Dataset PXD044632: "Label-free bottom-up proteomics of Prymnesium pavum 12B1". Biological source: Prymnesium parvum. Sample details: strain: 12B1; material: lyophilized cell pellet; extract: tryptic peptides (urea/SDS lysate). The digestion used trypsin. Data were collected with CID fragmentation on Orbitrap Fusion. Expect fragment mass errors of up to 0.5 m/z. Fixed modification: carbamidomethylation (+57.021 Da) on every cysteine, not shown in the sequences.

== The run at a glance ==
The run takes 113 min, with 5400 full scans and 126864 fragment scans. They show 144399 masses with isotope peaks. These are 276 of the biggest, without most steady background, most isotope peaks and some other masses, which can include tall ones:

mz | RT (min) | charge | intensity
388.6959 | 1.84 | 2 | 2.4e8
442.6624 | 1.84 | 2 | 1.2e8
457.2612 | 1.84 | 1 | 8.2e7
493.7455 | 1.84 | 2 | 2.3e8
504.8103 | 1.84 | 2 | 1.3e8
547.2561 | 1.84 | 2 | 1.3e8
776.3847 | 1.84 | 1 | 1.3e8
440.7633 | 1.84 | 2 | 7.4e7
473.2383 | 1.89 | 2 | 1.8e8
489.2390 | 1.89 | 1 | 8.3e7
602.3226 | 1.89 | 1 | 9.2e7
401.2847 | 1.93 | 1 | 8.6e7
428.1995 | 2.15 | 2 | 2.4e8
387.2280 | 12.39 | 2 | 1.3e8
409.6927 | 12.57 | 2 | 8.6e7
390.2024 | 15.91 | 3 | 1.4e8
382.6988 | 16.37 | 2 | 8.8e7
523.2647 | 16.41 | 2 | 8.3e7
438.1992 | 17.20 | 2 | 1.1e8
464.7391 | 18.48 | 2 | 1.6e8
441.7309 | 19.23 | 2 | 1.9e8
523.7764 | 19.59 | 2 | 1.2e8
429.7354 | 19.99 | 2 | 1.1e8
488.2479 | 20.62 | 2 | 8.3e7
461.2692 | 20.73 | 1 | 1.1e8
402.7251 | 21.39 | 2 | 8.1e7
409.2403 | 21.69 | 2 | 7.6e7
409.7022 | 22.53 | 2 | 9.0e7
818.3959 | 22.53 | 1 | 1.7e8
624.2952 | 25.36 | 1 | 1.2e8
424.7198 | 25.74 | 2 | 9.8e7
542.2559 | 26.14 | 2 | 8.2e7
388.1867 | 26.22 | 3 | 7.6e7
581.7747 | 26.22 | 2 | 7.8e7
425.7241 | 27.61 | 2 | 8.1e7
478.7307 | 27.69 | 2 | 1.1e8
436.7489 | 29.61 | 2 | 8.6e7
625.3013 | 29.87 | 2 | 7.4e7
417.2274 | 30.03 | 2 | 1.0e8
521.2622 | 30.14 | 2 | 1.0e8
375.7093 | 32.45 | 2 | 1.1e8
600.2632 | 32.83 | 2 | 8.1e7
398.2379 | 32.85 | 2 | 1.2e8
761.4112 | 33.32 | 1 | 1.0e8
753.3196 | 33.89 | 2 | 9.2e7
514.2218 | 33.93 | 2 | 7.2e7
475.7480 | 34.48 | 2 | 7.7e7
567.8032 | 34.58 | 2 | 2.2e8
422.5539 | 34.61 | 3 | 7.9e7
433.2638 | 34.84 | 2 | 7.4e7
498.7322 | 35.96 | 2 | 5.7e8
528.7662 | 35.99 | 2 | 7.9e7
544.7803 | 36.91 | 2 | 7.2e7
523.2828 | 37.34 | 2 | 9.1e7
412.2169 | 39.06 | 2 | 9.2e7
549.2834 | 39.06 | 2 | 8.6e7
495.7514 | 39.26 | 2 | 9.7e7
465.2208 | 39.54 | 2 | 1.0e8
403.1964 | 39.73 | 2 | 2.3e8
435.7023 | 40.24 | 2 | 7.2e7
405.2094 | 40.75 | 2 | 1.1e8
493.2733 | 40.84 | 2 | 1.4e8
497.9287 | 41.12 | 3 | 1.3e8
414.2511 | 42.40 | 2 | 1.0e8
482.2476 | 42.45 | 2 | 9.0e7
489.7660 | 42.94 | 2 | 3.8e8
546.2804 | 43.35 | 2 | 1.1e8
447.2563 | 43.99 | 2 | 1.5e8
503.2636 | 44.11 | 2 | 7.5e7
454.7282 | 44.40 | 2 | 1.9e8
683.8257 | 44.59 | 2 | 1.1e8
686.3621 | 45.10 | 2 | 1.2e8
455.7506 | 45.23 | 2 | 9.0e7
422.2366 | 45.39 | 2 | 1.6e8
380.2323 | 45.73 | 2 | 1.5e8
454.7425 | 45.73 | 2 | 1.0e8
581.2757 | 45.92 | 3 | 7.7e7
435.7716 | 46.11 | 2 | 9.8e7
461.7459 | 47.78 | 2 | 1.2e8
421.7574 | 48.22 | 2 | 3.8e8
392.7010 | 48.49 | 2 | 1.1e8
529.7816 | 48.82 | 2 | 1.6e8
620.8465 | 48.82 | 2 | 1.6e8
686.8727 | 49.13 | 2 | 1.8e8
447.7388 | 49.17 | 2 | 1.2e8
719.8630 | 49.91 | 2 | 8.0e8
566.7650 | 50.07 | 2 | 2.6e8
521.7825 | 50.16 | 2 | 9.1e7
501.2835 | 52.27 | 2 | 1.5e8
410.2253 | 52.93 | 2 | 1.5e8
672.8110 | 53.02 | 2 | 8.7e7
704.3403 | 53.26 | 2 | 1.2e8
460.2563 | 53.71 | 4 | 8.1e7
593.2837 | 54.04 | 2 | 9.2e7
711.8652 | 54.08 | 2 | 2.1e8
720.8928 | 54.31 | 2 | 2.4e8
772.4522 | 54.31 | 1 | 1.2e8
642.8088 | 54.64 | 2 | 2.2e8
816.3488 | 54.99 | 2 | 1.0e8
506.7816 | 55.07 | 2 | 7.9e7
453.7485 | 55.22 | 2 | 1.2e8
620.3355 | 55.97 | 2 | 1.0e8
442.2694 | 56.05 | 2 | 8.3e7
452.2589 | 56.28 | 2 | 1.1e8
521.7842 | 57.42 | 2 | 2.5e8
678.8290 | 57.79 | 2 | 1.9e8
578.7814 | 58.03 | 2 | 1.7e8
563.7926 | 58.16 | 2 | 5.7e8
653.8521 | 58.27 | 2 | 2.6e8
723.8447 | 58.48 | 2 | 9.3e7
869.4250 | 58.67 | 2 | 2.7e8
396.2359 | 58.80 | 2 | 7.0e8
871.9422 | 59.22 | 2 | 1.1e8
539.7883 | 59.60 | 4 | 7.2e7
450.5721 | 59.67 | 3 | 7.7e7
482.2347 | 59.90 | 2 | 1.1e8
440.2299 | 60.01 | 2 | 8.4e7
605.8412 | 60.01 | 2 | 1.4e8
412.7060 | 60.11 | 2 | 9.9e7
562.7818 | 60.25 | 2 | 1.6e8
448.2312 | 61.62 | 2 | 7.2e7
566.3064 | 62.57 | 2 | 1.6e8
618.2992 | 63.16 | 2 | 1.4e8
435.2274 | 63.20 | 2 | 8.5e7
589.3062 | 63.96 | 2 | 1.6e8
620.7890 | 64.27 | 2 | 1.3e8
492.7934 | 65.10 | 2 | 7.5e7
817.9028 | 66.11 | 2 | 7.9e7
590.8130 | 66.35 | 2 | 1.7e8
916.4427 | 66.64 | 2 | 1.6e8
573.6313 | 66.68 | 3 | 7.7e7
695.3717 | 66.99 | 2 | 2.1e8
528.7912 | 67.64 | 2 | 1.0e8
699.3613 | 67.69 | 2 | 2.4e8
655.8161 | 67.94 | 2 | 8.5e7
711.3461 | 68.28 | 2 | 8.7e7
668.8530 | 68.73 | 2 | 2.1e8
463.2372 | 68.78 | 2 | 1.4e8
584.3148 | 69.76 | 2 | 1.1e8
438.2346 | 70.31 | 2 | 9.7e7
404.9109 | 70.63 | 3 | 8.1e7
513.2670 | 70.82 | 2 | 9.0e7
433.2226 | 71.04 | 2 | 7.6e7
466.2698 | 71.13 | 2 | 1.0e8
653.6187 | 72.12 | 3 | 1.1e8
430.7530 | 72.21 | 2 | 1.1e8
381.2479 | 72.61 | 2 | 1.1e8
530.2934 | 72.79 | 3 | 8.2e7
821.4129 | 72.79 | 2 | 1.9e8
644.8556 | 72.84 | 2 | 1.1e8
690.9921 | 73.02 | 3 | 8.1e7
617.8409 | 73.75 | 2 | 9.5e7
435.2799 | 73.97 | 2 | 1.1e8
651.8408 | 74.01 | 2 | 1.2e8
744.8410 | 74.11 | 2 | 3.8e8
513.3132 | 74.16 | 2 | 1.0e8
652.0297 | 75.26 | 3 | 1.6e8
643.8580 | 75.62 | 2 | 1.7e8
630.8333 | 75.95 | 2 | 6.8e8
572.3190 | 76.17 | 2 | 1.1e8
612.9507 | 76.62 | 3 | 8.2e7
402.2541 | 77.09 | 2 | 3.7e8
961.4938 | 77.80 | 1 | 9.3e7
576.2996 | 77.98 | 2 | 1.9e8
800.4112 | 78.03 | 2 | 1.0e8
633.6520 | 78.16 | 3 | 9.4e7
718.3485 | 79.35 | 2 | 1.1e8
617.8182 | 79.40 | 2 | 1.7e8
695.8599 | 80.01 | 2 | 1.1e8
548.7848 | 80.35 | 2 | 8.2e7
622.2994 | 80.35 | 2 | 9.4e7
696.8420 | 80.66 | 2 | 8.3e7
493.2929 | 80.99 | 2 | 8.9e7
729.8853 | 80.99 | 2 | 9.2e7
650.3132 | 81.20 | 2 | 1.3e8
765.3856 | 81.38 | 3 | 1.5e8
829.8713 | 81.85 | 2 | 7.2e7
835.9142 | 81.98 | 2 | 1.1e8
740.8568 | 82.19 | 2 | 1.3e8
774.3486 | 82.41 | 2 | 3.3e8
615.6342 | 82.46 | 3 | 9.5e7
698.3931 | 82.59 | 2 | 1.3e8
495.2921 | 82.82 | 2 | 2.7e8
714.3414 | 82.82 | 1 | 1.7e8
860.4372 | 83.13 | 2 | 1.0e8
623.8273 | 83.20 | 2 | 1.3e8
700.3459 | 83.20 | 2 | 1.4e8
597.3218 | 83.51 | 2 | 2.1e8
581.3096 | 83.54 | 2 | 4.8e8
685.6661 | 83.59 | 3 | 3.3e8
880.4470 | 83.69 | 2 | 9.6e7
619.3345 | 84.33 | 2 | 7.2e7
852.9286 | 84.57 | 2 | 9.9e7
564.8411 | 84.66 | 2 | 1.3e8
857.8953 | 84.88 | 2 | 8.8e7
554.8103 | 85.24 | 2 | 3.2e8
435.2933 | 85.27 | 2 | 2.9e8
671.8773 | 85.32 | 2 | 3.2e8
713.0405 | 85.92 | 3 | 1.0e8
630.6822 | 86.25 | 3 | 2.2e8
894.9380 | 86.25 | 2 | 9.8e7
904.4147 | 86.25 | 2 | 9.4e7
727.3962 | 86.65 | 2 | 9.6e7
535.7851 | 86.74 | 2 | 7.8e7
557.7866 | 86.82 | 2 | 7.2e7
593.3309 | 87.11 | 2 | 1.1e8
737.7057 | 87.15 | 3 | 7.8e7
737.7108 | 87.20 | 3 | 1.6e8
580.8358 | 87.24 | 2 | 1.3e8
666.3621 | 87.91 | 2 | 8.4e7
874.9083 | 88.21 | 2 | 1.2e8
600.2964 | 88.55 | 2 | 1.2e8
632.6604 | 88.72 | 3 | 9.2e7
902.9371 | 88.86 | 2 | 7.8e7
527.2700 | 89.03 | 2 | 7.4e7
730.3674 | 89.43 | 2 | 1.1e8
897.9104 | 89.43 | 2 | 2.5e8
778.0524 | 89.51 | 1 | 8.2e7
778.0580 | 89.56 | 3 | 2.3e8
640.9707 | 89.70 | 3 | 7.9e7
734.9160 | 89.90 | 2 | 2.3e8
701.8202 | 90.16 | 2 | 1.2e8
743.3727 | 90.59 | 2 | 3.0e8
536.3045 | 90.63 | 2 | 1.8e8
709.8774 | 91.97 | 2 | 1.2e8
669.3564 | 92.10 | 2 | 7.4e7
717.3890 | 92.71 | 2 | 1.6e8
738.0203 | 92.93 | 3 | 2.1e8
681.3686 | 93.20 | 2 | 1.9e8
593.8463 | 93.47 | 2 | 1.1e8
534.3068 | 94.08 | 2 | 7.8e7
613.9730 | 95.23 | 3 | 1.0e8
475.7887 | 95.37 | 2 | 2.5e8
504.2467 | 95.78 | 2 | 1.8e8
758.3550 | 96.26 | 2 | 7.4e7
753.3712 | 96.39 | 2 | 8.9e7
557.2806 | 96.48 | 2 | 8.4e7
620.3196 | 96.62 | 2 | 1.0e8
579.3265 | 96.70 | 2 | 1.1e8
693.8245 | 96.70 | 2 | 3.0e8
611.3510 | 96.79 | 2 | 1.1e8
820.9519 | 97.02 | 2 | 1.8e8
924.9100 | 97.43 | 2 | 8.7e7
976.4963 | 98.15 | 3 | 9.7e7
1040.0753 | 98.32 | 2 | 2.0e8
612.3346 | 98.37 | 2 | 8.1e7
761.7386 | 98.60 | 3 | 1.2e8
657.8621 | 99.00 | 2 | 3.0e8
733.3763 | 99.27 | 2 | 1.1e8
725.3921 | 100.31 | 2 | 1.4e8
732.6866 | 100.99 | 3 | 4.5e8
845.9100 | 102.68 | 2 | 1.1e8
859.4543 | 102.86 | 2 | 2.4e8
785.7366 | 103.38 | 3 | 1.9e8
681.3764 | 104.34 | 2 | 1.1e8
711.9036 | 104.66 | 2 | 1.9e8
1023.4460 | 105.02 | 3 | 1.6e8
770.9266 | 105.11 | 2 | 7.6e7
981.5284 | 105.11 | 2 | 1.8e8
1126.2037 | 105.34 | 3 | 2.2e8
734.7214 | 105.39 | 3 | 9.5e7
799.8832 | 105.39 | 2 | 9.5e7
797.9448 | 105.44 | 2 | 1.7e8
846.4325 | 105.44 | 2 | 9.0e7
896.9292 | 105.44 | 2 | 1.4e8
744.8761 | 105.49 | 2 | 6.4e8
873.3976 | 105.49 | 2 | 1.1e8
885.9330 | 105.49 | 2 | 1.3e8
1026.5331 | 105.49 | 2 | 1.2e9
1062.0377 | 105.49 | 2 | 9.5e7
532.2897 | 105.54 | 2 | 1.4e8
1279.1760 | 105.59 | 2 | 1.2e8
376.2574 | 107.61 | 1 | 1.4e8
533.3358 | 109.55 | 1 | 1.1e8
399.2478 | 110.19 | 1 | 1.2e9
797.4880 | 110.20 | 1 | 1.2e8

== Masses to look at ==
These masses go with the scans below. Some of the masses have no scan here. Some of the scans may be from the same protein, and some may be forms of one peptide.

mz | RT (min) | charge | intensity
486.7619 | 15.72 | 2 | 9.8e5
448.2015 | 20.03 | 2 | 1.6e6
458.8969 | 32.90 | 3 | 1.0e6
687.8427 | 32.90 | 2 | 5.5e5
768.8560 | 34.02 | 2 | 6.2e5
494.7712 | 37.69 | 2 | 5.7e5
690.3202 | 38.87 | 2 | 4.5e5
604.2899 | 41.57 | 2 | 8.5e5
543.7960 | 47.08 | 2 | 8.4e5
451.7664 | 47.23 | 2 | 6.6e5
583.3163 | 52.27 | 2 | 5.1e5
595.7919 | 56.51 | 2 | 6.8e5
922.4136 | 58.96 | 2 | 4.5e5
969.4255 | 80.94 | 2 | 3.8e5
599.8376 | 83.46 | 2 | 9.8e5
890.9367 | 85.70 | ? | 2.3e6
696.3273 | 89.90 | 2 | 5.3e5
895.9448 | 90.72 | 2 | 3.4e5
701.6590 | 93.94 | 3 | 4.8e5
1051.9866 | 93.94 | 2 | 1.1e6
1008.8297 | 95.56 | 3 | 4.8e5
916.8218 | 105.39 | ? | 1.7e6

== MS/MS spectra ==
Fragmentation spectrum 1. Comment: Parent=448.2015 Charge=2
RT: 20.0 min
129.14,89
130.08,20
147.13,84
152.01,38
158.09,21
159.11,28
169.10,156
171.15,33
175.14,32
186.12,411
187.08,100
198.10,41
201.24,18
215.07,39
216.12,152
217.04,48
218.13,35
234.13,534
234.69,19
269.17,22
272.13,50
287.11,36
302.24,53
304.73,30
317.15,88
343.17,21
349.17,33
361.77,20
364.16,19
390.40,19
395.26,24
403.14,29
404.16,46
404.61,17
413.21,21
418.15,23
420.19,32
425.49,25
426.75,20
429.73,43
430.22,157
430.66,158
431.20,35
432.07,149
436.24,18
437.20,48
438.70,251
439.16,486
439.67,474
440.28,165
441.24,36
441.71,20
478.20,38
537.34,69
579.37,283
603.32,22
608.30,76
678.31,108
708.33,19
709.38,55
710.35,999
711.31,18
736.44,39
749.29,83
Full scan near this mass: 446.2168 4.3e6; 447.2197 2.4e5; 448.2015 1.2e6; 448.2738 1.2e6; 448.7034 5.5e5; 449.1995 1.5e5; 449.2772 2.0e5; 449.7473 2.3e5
First choice: GQMTEMAK
Estimated probability: 0.99
Assigned peaks: 710.35 y6; 439.16 precursor-H2O^2; 186.12 b2; 579.37 y5; 169.10 b2-NH3; 678.31 b6; 129.14 y1-H2O; 317.15 b3; 147.13 y1; 749.29 b7; 478.20 y4; 218.13 y2; 349.17 y3; 418.15 b4; 158.09 a2; 711.31 y6 iso1

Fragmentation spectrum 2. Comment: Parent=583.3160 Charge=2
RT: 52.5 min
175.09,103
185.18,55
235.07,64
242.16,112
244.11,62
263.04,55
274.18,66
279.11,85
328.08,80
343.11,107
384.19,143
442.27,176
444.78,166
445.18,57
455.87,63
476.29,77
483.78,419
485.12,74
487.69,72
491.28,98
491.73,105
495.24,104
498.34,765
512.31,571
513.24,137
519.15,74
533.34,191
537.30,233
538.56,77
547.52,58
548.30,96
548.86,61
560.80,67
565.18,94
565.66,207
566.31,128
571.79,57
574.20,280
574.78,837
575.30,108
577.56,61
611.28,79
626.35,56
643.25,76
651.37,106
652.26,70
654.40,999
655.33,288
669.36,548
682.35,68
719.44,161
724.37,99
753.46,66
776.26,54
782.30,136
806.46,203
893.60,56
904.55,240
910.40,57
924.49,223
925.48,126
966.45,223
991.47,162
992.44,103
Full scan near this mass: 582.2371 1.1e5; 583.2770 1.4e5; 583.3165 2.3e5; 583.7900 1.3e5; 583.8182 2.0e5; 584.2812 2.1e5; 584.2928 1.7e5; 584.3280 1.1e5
First choice: ALAQQPDPLGR
Estimated probability: 0.99
Assigned peaks: 654.40 y6; 574.78 precursor-H2O^2; 512.31 b5; 655.33 y6 iso1; 442.27 y4; 991.47 b10; 384.19 b4; 513.24 b5 iso1; 782.30 y7; 495.24 b5-NH3; 992.44 b10 iso1; 175.09 y1; 724.37 b7; 491.28 y9^2; 279.11 y5^2; 455.87 y8^2; 910.40 y8; 185.18 b2

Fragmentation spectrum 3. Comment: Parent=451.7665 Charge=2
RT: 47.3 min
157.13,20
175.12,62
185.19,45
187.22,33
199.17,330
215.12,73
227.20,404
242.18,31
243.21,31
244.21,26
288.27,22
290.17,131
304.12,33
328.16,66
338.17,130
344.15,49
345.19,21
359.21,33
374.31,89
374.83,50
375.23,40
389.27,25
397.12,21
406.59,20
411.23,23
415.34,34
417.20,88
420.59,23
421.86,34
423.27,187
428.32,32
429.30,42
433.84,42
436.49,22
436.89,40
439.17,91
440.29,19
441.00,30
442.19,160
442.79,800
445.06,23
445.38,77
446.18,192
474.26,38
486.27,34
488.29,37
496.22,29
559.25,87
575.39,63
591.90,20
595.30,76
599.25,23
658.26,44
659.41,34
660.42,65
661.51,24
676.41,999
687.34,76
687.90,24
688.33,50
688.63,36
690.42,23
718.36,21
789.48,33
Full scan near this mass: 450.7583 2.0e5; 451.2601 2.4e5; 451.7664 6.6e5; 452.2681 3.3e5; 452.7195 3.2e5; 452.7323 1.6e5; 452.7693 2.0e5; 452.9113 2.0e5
First choice: IITSALER
Estimated probability: 0.95
Assigned peaks: 676.41 y6; 442.79 precursor-H2O^2; 227.20 b2; 199.17 a2; 417.20 y3; 328.16 b3; 575.39 y5; 175.12 y1; 488.29 y4; 415.34 b4; 486.27 b5; 304.12 y2; 789.48 y7; 157.13 y1-H2O

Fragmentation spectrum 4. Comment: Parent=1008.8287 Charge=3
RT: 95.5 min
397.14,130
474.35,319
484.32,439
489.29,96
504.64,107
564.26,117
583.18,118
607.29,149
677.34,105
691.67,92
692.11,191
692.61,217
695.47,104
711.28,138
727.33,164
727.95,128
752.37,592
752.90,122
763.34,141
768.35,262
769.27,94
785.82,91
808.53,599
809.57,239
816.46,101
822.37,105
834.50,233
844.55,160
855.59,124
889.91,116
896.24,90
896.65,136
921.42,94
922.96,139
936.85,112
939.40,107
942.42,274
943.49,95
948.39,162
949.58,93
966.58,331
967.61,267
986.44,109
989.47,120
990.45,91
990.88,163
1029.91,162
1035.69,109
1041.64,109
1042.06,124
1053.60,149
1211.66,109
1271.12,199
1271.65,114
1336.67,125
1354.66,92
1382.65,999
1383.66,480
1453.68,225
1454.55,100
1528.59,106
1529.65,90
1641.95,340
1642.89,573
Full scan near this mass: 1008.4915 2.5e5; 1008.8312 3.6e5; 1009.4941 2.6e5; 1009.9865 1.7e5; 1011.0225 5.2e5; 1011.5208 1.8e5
First choice: IPQALTAISASPGEYAAPEDVSSGGAVSYSK via the M+1 peak
Estimated probability: 0.99
Assigned peaks: 1382.65 y14; 808.53 b8; 1383.66 y14 iso1; 484.32 y4; 1641.95 b17; 966.58 b10; 942.42 y10; 768.35 y8; 809.57 b8 iso1; 1453.68 y15; 1271.12 b27^2; 727.33 y15^2; 844.55 y17^2; 1053.60 b11; 763.34 y16^2; 711.28 y7; 397.14 y3; 1336.67 b14; 583.18 y5; 986.44 y20^2; 1035.69 b11-H2O; 1041.64 b21^2 or y11; 677.34 b7-H2O; 695.47 b7; 1454.55 y15 iso1; 943.49 y10 iso1; 769.27 y8 iso1; 785.82 b16^2

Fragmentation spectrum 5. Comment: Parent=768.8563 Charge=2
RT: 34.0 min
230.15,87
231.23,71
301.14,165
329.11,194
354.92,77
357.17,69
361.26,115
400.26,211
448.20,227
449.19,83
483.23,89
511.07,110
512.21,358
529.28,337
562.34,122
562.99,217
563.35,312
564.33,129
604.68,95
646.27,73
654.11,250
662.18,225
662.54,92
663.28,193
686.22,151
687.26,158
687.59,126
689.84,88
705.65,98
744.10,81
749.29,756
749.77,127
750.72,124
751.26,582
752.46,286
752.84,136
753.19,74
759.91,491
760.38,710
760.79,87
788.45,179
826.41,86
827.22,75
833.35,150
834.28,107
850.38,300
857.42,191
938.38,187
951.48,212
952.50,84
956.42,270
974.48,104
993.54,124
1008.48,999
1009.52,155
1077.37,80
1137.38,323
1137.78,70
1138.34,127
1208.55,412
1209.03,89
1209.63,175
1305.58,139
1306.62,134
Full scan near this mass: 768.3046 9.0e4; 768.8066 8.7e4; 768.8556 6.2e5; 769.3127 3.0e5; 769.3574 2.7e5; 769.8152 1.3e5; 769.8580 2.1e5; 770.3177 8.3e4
First choice: SAAVAEGTTSVDSEGR
Estimated probability: 0.99
Assigned peaks: 1008.48 y10; 749.29 y7; 759.91 precursor-H2O^2; 1208.55 y12; 529.28 b6; 1137.38 y11; 563.35 y5; 850.38 y8; 956.42 b11-H2O; 448.20 y4; 662.18 y6; 951.48 y9; 400.26 b5; 329.11 b4; 857.42 b10-H2O; 788.45 b9; 301.14 a4; 687.26 b8; 1009.52 y10 iso1; 833.35 y8-NH3; 1305.58 b14; 1306.62 b14 iso1; 564.33 y5 iso1; 361.26 y3; 974.48 b11; 604.68 y12^2; 689.84 y14^2; 230.15 b3; 952.50 y9 iso1; 449.19 y4 iso1

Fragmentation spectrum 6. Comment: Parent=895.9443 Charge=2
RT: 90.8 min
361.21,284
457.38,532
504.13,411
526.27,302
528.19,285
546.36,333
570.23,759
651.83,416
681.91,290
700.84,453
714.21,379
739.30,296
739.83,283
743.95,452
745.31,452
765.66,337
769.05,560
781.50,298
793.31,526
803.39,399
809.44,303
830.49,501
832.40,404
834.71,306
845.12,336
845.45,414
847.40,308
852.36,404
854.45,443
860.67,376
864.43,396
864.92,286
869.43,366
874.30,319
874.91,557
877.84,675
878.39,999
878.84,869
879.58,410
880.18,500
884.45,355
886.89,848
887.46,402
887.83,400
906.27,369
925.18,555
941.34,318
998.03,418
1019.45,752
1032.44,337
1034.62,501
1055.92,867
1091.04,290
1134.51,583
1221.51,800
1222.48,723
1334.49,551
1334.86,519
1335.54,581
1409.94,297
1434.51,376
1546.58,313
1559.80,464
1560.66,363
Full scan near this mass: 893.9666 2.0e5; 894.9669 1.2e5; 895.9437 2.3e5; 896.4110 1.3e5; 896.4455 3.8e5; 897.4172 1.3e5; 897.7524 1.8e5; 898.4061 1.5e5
First choice: FPLVLSDSSSPDGSGGLR
Estimated probability: 0.90
Assigned peaks: 886.89 precursor-H2O^2; 1221.51 y13; 570.23 b5; 1019.45 y11; 1222.48 y13 iso1; 1134.51 y12; 1334.49 y14; 457.38 b4; 845.45 y9; 546.36 y6; 1546.58 y16; 528.19 y6-H2O

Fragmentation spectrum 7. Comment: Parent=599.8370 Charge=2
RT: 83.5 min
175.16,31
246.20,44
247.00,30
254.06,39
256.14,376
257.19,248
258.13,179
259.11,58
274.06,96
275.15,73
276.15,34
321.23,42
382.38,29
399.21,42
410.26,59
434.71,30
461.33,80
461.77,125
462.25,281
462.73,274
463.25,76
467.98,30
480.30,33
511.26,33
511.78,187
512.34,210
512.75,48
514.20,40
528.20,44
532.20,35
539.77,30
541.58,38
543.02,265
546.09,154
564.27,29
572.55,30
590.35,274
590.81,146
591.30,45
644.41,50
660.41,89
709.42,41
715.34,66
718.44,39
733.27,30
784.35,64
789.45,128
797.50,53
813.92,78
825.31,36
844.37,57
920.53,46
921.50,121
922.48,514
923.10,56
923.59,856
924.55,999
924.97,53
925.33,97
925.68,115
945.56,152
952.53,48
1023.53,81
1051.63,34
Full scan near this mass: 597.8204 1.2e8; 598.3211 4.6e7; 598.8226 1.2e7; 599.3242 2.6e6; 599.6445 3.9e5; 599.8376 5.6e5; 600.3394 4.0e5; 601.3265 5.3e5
First choice: unidentified

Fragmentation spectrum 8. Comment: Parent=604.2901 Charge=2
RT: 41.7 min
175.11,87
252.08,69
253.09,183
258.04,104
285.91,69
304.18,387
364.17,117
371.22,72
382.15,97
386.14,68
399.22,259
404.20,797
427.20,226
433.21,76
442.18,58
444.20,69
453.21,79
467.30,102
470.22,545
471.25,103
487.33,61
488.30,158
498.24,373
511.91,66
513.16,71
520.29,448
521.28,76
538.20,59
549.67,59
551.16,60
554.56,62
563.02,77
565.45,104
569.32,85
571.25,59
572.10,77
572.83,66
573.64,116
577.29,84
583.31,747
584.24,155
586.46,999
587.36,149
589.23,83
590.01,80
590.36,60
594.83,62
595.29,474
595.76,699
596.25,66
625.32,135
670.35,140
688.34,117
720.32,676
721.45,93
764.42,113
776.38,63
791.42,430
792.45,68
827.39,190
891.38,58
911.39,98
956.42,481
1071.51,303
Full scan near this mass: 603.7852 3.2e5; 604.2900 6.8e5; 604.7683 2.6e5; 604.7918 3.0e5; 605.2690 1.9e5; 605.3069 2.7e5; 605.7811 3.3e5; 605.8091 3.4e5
First choice: ESSLALSSEER
Estimated probability: 0.99
Assigned peaks: 583.31 b6-H2O; 720.32 y6; 470.22 b5-H2O; 595.29 precursor-H2O^2; 520.29 y4; 791.42 y7; 304.18 y2 or b3; 399.22 b4-H2O; 488.30 b5; 584.24 b6-H2O iso1; 670.35 b7-H2O; 688.34 b7; 471.25 b5-H2O iso1; 721.45 y6 iso1; 175.11 y1; 589.23 y5-H2O; 433.21 y3; 521.28 y4 iso1; 792.45 y7 iso1; 487.33 y9-H2O^2

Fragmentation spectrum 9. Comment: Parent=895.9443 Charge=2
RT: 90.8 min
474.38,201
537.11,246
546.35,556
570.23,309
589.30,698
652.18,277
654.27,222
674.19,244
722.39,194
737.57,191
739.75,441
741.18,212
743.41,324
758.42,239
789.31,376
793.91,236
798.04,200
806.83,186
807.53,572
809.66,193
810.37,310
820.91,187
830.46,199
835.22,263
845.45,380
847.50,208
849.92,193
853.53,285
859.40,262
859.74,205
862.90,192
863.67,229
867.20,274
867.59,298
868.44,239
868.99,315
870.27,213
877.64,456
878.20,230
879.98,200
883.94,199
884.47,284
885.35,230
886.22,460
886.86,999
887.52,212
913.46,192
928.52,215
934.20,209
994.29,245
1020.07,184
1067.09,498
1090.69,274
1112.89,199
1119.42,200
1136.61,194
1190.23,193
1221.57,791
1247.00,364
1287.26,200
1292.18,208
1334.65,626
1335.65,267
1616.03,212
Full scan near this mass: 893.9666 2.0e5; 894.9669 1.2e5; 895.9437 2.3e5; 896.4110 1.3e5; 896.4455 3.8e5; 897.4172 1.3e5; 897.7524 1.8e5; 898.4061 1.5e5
The same precursor as scan 6 and at about the same time. The peaks in common include scan 6's y6, y9, y13 and y14.
First choice: FPLVLSDSSSPDGSGGLR
Estimated probability: 0.90
Assigned peaks: 886.86 precursor-H2O^2; 1221.57 y13; 1334.65 y14; 546.35 y6; 845.45 y9; 1335.65 y14 iso1; 859.40 b8; 758.42 y8; 928.52 b9-H2O

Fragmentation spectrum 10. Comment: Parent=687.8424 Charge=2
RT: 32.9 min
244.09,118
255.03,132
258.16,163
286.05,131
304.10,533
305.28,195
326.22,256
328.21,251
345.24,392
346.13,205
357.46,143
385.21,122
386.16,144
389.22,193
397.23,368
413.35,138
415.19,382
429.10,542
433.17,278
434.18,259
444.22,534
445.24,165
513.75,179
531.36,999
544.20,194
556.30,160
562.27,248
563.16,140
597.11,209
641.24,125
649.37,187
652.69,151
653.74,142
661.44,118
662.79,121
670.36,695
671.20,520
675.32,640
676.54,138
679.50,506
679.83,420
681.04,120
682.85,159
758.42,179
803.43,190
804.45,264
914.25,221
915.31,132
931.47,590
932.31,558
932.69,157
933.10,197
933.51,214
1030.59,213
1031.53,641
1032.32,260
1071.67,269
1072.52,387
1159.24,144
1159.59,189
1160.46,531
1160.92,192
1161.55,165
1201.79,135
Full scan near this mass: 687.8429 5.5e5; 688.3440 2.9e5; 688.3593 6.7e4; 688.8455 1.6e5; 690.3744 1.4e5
First choice: SKEVQQLEEER
Estimated probability: 0.99
Assigned peaks: 675.32 y5; 931.47 y7; 444.22 b4; 304.10 y2; 679.83 precursor-NH3^2; 345.24 b3; 415.19 y3-H2O; 433.17 y3; 1071.67 b9; 328.21 b3-NH3; 562.27 y4; 1030.59 y8; 544.20 y4-H2O; 803.43 y6; 1159.59 y9; 445.24 b4 iso1

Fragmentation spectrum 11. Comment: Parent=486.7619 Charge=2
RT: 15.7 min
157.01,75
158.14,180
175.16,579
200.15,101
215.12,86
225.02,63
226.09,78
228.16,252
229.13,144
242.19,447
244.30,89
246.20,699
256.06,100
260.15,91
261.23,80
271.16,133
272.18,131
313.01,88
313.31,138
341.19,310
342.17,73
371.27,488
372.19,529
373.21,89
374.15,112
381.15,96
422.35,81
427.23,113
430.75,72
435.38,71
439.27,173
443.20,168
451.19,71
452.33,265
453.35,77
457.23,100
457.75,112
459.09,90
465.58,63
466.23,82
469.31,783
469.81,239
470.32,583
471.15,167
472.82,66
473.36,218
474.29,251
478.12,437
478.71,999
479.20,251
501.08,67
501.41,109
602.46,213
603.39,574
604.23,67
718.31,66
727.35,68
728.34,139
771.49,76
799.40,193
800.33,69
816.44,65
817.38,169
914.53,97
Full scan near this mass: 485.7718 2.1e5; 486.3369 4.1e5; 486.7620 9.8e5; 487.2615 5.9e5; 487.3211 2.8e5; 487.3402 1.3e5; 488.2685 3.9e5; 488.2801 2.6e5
First choice: RVDELNAR
Estimated probability: 0.65
Assigned peaks: 478.71 precursor-NH3^2; 246.20 y2; 175.16 y1; 371.27 b3; 478.12 precursor-H2O^2; 228.16 y2-H2O or a2; 473.36 y4; 602.46 y5; 158.14 y1-NH3; 727.35 b6; 816.44 y7

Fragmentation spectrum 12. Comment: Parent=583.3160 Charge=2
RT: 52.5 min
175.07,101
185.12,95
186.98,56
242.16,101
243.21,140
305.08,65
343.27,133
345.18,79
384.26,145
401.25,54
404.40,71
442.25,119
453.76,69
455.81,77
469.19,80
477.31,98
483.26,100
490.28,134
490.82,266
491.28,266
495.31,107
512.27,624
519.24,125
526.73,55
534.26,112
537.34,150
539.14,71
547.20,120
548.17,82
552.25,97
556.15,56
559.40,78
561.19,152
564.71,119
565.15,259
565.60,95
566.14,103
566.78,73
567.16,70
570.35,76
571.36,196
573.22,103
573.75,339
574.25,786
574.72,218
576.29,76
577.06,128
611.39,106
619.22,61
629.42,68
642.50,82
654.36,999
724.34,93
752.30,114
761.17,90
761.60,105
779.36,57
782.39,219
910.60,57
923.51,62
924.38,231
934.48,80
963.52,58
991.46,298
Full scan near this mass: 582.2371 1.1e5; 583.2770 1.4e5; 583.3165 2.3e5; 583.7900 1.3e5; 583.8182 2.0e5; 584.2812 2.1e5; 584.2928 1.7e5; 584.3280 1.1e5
Same precursor as scan 2 and at about the same time. Shared peaks include that scan's b10, y1, y4, y6, y7, y8, y8^2 and y9^2.
First choice: ALAQQPDPLGR
Estimated probability: 0.99
Assigned peaks: 654.36 y6; 574.25 precursor-H2O^2; 512.27 b5; 991.46 b10; 491.28 y9^2; 782.39 y7; 384.26 b4; 442.25 y4; 495.31 b5-NH3; 175.07 y1; 185.12 b2; 724.34 b7; 934.48 b9; 345.18 y3; 455.81 y8^2; 910.60 y8

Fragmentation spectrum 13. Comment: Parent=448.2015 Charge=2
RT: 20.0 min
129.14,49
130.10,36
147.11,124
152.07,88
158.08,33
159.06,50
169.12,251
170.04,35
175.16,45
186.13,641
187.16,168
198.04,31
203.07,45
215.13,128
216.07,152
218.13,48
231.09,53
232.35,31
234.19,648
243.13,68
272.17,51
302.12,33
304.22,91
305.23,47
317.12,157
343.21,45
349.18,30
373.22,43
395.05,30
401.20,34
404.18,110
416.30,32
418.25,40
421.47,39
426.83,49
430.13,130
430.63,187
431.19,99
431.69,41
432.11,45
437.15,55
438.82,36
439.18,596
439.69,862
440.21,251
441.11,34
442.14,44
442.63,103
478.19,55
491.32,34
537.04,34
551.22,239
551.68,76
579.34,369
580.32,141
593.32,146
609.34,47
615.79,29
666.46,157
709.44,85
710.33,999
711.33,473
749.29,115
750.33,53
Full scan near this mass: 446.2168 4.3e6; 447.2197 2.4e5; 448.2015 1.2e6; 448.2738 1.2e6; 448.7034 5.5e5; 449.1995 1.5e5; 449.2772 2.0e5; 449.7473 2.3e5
The same precursor as scan 1 and at about the same time. The peaks in common include that scan's b4, b7, y1, y2, y3, y4, y5 and y6.
First choice: GQMTEMAK
Estimated probability: 0.99
Assigned peaks: 710.33 y6; 439.69 precursor-H2O^2; 186.13 b2; 711.33 y6 iso1; 579.34 y5; 169.12 b2-NH3; 317.12 b3; 580.32 y5 iso1; 147.11 y1; 749.29 b7; 478.19 y4; 750.33 b7 iso1; 129.14 y1-H2O; 218.13 y2; 418.25 b4; 401.20 b4-NH3; 158.08 a2; 349.18 y3

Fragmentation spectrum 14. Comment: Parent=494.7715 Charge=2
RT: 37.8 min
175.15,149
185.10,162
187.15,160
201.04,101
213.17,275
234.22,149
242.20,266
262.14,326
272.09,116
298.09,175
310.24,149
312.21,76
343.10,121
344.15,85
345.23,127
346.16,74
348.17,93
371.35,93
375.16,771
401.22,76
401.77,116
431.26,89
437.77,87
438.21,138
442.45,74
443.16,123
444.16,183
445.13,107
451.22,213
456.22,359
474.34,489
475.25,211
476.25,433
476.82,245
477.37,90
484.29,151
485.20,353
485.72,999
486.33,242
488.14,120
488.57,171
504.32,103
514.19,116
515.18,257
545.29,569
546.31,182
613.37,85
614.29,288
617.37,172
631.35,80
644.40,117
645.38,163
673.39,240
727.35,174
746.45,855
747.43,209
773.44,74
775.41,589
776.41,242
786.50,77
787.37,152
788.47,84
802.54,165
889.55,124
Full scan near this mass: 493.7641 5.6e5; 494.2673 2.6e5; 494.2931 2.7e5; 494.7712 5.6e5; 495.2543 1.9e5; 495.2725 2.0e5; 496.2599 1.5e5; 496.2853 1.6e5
First choice: VSEQAVLSR
Estimated probability: 0.99
Assigned peaks: 485.72 precursor-H2O^2; 375.16 y3; 545.29 y5; 474.34 y4; 262.14 y2; 614.29 b6; 515.18 b5; 673.39 y6; 475.25 y4 iso1; 444.16 b4; 546.31 y5 iso1; 298.09 b3-H2O; 727.35 b7; 802.54 y7; 187.15 b2; 175.15 y1; 889.55 y8; 401.77 y7^2; 786.50 a8

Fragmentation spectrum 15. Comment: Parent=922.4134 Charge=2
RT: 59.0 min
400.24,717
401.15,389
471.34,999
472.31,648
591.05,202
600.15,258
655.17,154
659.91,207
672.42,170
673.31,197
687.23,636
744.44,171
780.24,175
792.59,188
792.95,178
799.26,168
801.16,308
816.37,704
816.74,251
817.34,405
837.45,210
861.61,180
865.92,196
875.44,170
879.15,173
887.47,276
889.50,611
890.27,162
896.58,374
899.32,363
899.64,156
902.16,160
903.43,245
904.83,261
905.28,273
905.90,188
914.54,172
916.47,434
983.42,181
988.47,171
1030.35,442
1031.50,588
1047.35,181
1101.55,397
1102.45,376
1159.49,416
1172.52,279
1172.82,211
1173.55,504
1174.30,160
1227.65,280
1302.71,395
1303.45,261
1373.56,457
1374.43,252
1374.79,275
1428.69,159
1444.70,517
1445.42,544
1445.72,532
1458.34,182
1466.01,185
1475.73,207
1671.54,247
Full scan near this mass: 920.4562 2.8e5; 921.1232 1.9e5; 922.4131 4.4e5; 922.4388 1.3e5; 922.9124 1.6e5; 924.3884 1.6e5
First choice: VGEADAEAADVESEAPQR
Estimated probability: 0.99
Assigned peaks: 471.34 y4; 400.24 y3; 816.37 y7; 687.23 y6; 1444.70 b15; 1373.56 b14; 1030.35 y9; 1101.55 y10; 1172.52 y11; 600.15 y5; 1374.43 b14 iso1; 780.24 y15^2; 744.44 y14^2; 672.42 b7

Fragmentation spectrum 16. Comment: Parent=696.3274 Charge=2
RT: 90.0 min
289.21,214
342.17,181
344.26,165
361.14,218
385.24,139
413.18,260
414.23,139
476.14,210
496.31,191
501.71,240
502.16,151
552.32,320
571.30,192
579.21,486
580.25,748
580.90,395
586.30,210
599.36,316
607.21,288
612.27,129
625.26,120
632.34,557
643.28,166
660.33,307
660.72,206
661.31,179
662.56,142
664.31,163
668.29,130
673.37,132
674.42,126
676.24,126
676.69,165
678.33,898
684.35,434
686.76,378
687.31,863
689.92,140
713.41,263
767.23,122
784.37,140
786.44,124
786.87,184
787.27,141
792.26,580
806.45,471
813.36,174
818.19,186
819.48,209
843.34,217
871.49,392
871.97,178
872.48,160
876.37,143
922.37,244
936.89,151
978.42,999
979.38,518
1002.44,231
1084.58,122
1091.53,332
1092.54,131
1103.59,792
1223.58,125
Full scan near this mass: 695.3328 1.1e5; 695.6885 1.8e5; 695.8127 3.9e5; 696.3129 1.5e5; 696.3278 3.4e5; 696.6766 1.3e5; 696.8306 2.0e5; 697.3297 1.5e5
First choice: GACPSILNPFCR
Estimated probability: 0.65
Assigned peaks: 687.31 precursor-H2O^2; 1103.59 y9; 632.34 y10^2; 579.21 y4; 806.45 y6; 552.32 y9^2; 289.21 b3; 586.30 b6; 813.36 b8; 676.24 y5-NH3

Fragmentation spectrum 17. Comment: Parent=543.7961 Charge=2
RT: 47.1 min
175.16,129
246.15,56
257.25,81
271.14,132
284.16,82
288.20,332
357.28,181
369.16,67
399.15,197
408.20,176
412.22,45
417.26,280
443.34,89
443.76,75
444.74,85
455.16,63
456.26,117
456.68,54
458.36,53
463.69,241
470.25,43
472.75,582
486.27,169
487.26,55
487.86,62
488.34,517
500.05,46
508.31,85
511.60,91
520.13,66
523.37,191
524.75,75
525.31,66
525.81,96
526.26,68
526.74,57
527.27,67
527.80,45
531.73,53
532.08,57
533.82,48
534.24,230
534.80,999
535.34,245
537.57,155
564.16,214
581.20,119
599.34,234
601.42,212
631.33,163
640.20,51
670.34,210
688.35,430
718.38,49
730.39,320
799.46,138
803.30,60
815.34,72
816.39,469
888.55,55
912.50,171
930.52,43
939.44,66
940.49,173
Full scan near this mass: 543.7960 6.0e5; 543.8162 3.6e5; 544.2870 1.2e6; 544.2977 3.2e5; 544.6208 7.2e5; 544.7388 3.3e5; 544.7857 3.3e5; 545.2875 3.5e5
First choice: AAQQSLAELR
Estimated probability: 0.99
Assigned peaks: 534.80 precursor-H2O^2; 472.75 y8^2; 488.34 y4; 816.39 y7; 688.35 y6; 288.20 y2; 417.26 y3; 599.34 b6; 601.42 y5; 670.34 b7; 399.15 b4; 912.50 b9; 486.27 b5; 799.46 b8; 271.14 b3; 175.16 y1; 508.31 y9^2; 487.26 b5 iso1; 470.25 y4-H2O

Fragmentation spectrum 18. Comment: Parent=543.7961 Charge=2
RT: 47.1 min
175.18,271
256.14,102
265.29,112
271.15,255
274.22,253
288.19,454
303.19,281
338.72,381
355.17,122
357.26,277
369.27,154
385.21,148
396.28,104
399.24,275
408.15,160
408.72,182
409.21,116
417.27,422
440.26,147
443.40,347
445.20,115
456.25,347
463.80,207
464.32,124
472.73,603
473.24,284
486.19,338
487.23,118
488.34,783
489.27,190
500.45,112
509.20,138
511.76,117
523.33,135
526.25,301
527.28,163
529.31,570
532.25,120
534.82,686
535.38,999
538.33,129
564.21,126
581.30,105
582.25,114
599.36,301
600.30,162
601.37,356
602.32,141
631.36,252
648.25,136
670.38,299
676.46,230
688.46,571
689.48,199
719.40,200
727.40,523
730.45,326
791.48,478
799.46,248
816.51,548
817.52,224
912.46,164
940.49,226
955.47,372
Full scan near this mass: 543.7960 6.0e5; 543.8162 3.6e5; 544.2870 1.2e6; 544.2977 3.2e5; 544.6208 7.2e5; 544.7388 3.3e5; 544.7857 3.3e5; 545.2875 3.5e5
The same precursor as scan 17 and at about the same time. The peaks in common include scan 17's y1, y2, y3, y4, y5, y6, y7 and y8^2.
First choice: AAQQSLAELR
Estimated probability: 0.99
Assigned peaks: 488.34 y4; 534.82 precursor-H2O^2; 472.73 y8^2; 688.46 y6; 816.51 y7; 288.19 y2; 417.27 y3; 601.37 y5; 486.19 b5; 599.36 b6; 670.38 b7; 399.24 b4; 175.18 y1; 271.15 b3; 799.46 b8; 817.52 y7 iso1; 689.48 y6 iso1; 489.27 y4 iso1; 408.72 y7^2; 912.46 b9; 602.32 y5 iso1; 487.23 b5 iso1; 582.25 b6-NH3; 581.30 b6-H2O

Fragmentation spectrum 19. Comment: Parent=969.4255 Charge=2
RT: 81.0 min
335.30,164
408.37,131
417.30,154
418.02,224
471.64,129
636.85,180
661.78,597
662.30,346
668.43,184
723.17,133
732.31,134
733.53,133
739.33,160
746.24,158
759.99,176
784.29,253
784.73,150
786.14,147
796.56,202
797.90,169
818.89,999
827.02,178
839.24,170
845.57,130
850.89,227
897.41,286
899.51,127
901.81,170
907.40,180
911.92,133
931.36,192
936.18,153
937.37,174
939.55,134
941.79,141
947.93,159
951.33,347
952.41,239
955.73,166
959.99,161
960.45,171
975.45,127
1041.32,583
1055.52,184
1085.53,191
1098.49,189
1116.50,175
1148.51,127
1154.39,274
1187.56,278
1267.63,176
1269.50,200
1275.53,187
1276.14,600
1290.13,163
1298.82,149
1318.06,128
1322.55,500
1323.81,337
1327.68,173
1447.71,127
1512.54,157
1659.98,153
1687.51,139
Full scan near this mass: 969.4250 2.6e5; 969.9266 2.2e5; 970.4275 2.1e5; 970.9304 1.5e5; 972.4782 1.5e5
First choice: WDPSGQLLASCSDDSTAK
Estimated probability: 0.90
Assigned peaks: 818.89 y16^2; 1041.32 y10; 951.33 b9-NH3; 897.41 b8; 1154.39 y11; 784.29 b7; 952.41 b9-NH3 iso1; 1055.52 b10; 1267.63 y12; 960.45 precursor-H2O^2; 723.17 y7

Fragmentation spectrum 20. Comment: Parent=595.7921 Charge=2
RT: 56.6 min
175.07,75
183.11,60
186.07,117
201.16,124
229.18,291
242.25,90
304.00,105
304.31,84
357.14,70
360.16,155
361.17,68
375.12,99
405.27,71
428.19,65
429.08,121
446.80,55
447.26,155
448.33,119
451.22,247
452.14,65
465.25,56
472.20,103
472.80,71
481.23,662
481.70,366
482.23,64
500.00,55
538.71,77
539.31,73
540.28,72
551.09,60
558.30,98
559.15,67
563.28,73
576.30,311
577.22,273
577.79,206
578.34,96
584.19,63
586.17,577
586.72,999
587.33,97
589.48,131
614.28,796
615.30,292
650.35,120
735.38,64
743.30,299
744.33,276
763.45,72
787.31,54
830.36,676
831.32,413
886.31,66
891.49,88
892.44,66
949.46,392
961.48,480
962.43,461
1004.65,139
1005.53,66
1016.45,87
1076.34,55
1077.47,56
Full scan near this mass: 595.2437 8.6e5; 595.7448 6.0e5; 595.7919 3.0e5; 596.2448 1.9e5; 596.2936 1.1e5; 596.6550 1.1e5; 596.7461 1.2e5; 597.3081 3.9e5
First choice: LQDALNMTER
Estimated probability: 0.90
Assigned peaks: 586.72 precursor-H2O^2; 949.46 y8; 650.35 y5; 304.00 y2; 242.25 b2; 1016.45 b9; 175.07 y1; 539.31 y9^2; 763.45 y6; 405.27 y3; 357.14 b3; 428.19 b4; 1077.47 y9

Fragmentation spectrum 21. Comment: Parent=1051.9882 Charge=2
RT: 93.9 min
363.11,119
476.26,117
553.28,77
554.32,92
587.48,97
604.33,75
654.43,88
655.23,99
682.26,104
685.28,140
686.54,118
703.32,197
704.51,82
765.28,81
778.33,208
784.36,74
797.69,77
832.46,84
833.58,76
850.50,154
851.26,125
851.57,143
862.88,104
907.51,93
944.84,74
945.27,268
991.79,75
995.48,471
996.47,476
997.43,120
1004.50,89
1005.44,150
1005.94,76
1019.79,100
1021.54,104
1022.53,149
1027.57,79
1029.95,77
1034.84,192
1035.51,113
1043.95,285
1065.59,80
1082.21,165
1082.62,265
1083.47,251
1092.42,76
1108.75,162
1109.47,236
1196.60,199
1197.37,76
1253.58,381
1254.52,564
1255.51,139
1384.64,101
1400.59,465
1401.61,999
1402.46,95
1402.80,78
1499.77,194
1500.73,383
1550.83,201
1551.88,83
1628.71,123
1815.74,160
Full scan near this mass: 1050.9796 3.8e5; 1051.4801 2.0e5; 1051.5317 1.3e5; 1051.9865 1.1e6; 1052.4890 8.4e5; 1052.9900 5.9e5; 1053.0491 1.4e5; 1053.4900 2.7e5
First choice: SQFLQVFGNSPDETTYNR
Estimated probability: 0.99
Assigned peaks: 995.48 y8; 1400.59 y12; 1253.58 y11; 1082.62 y9; 1550.83 b14; 1196.60 y10; 703.32 b6; 1499.77 y13; 1108.75 b10; 850.50 b7; 685.28 b6-H2O; 363.11 b3; 686.54 b6-NH3; 476.26 b4; 1021.54 b9; 587.48 b5-NH3; 907.51 b8; 1004.50 b9-NH3; 654.43 y5; 832.46 b7-H2O; 1551.88 b14 iso1; 704.51 b6 iso1; 1065.59 y9-NH3; 553.28 y4; 604.33 b5; 944.84 y16^2

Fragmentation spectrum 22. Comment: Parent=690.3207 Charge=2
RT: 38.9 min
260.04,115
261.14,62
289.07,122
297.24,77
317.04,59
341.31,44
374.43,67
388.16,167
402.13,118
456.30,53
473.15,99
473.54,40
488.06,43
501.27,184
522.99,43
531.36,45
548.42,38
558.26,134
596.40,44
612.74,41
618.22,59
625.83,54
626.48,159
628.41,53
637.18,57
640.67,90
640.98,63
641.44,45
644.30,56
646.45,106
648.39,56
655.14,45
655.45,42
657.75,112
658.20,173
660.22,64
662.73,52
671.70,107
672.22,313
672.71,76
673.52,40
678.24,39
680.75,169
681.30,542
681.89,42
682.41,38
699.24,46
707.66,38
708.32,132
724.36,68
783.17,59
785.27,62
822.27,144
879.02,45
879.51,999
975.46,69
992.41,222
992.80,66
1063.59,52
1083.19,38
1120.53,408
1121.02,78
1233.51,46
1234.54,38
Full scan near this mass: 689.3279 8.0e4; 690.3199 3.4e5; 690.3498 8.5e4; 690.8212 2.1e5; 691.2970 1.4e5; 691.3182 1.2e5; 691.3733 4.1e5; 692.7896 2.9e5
First choice: VCGAIGNCSSLNK
Estimated probability: 0.99
Assigned peaks: 879.51 y8; 681.30 precursor-H2O^2; 1120.53 y11; 672.22 b7; 992.41 y9; 501.27 b5; 388.16 b4; 822.27 y7; 558.26 b6; 708.32 y6; 289.07 a3; 260.04 b2; 473.15 a5; 640.67 y12^2; 975.46 y9-NH3; 374.43 y3; 317.04 b3; 644.30 a7; 1063.59 y10; 1233.51 b12; 531.36 y5-NH3; 655.14 b7-NH3; 548.42 y5; 1234.54 b12 iso1

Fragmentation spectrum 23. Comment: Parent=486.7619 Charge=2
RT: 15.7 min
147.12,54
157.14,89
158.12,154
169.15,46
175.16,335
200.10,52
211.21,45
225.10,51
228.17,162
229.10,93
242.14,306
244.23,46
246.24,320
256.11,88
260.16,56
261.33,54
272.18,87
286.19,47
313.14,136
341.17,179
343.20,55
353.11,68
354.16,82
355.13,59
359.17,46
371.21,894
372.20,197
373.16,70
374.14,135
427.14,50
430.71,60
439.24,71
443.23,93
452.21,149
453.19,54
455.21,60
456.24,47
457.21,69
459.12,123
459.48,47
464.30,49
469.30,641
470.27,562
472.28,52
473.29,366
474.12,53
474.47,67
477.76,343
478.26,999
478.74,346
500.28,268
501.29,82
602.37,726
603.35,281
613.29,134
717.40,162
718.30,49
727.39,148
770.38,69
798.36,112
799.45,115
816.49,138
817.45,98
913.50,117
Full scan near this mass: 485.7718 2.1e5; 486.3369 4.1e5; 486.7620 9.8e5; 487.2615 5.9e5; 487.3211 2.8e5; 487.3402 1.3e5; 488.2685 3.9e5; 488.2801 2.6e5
First choice: RVDELNAR
Estimated probability: 0.90
Assigned peaks: 478.26 precursor-H2O^2; 371.21 b3; 602.37 y5; 473.29 y4; 478.74 precursor-NH3^2; 175.16 y1; 246.24 y2; 603.35 y5 iso1; 500.28 b4; 372.20 b3 iso1; 717.40 y6; 228.17 a2 or y2-H2O; 158.12 y1-NH3; 727.39 b6; 816.49 y7; 613.29 b5; 799.45 y7-NH3; 798.36 b7; 157.14 y1-H2O; 256.11 b2; 501.29 b4 iso1; 354.16 b3-NH3; 474.12 y4 iso1; 472.28 a4; 718.30 y6 iso1; 359.17 y6^2

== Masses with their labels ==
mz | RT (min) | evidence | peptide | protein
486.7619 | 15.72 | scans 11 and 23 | RVDELNAR | -
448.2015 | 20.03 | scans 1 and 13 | GQMTEMAK | EF-hand domain-containing protein (A0AB34J3R9)
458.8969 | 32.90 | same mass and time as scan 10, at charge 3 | SKEVQQLEEER | EF-hand domain-containing protein (A0AB34J3R9)
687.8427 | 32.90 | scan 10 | SKEVQQLEEER | EF-hand domain-containing protein (A0AB34J3R9)
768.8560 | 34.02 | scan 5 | SAAVAEGTTSVDSEGR | HECT-type E3 ubiquitin transferase (A0AB34J6L7)
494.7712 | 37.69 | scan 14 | VSEQAVLSR | Delta-1-pyrroline-5-carboxylate synthase (A0AB34JH16)
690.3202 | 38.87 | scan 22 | VCGAIGNCSSLNK | Protein transport protein SEC23 (A0AB34JJR6)
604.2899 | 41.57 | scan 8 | ESSLALSSEER | Uncharacterized protein (A0AB34K3J9)
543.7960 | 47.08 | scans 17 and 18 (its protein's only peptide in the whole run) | AAQQSLAELR | Uncharacterized protein (A0AB34J5F7) (rests on one peptide)
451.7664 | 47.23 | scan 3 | IITSALER | Delta-1-pyrroline-5-carboxylate synthase (A0AB34JH16)
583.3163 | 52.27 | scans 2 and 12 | ALAQQPDPLGR | Delta-1-pyrroline-5-carboxylate synthase (A0AB34JH16)
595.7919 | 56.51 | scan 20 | LQDALNMTER | HECT-type E3 ubiquitin transferase (A0AB34J6L7)
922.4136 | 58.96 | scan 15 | VGEADAEAADVESEAPQR | Delta-1-pyrroline-5-carboxylate synthase (A0AB34JH16)
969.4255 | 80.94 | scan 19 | WDPSGQLLASCSDDSTAK | Uncharacterized protein (A0AB34K3J9)
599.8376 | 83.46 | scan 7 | unknown | -
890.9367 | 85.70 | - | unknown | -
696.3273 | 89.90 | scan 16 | GACPSILNPFCR (uncertain) | Protein transport protein SEC23 (A0AB34JJR6), if the peptide is right
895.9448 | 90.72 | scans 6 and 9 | FPLVLSDSSSPDGSGGLR | HECT-type E3 ubiquitin transferase (A0AB34J6L7)
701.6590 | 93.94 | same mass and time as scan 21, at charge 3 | SQFLQVFGNSPDETTYNR | Protein transport protein SEC23 (A0AB34JJR6)
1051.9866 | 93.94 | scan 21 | SQFLQVFGNSPDETTYNR | Protein transport protein SEC23 (A0AB34JJR6)
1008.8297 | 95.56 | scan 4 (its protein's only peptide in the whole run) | IPQALTAISASPGEYAAPEDVSSGGAVSYSK via the M+1 peak | Uncharacterized protein (A0AB34J5F7) (rests on one peptide)
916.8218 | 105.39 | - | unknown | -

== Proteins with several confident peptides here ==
- Scans 1, 10 and 13: 2 peptides of EF-hand domain-containing protein (AB1Y20_006046, A0AB34J3R9). These scans cover residues 43-53 and 85-92 of its 211 residues.
- Scans 2, 3, 12, 14 and 15: 4 peptides of Delta-1-pyrroline-5-carboxylate synthase (AB1Y20_023547, A0AB34JH16). These scans cover residues 64-72, 274-291, 369-379 and 445-452 of its 718 residues.
- Scans 4, 17 and 18: 2 peptides of Uncharacterized protein (AB1Y20_003682, A0AB34J5F7). These scans cover residues 78-108 and 380-389 of its 697 residues.
- Scans 5, 6, 9 and 20: 3 peptides of HECT-type E3 ubiquitin transferase (AB1Y20_001964, A0AB34J6L7). These scans cover residues 820-847 and 1108-1123 of its 1788 residues.
- Scans 8 and 19: 2 peptides of Uncharacterized protein (AB1Y20_009168, A0AB34K3J9). These scans cover residues 103-113 and 342-359 of its 499 residues.
- Scans 21 and 22: 2 peptides of Protein transport protein SEC23 (AB1Y20_022767, A0AB34JJR6). These scans cover residues 416-428 and 586-603 of its 761 residues. Scan 16 may belong here too.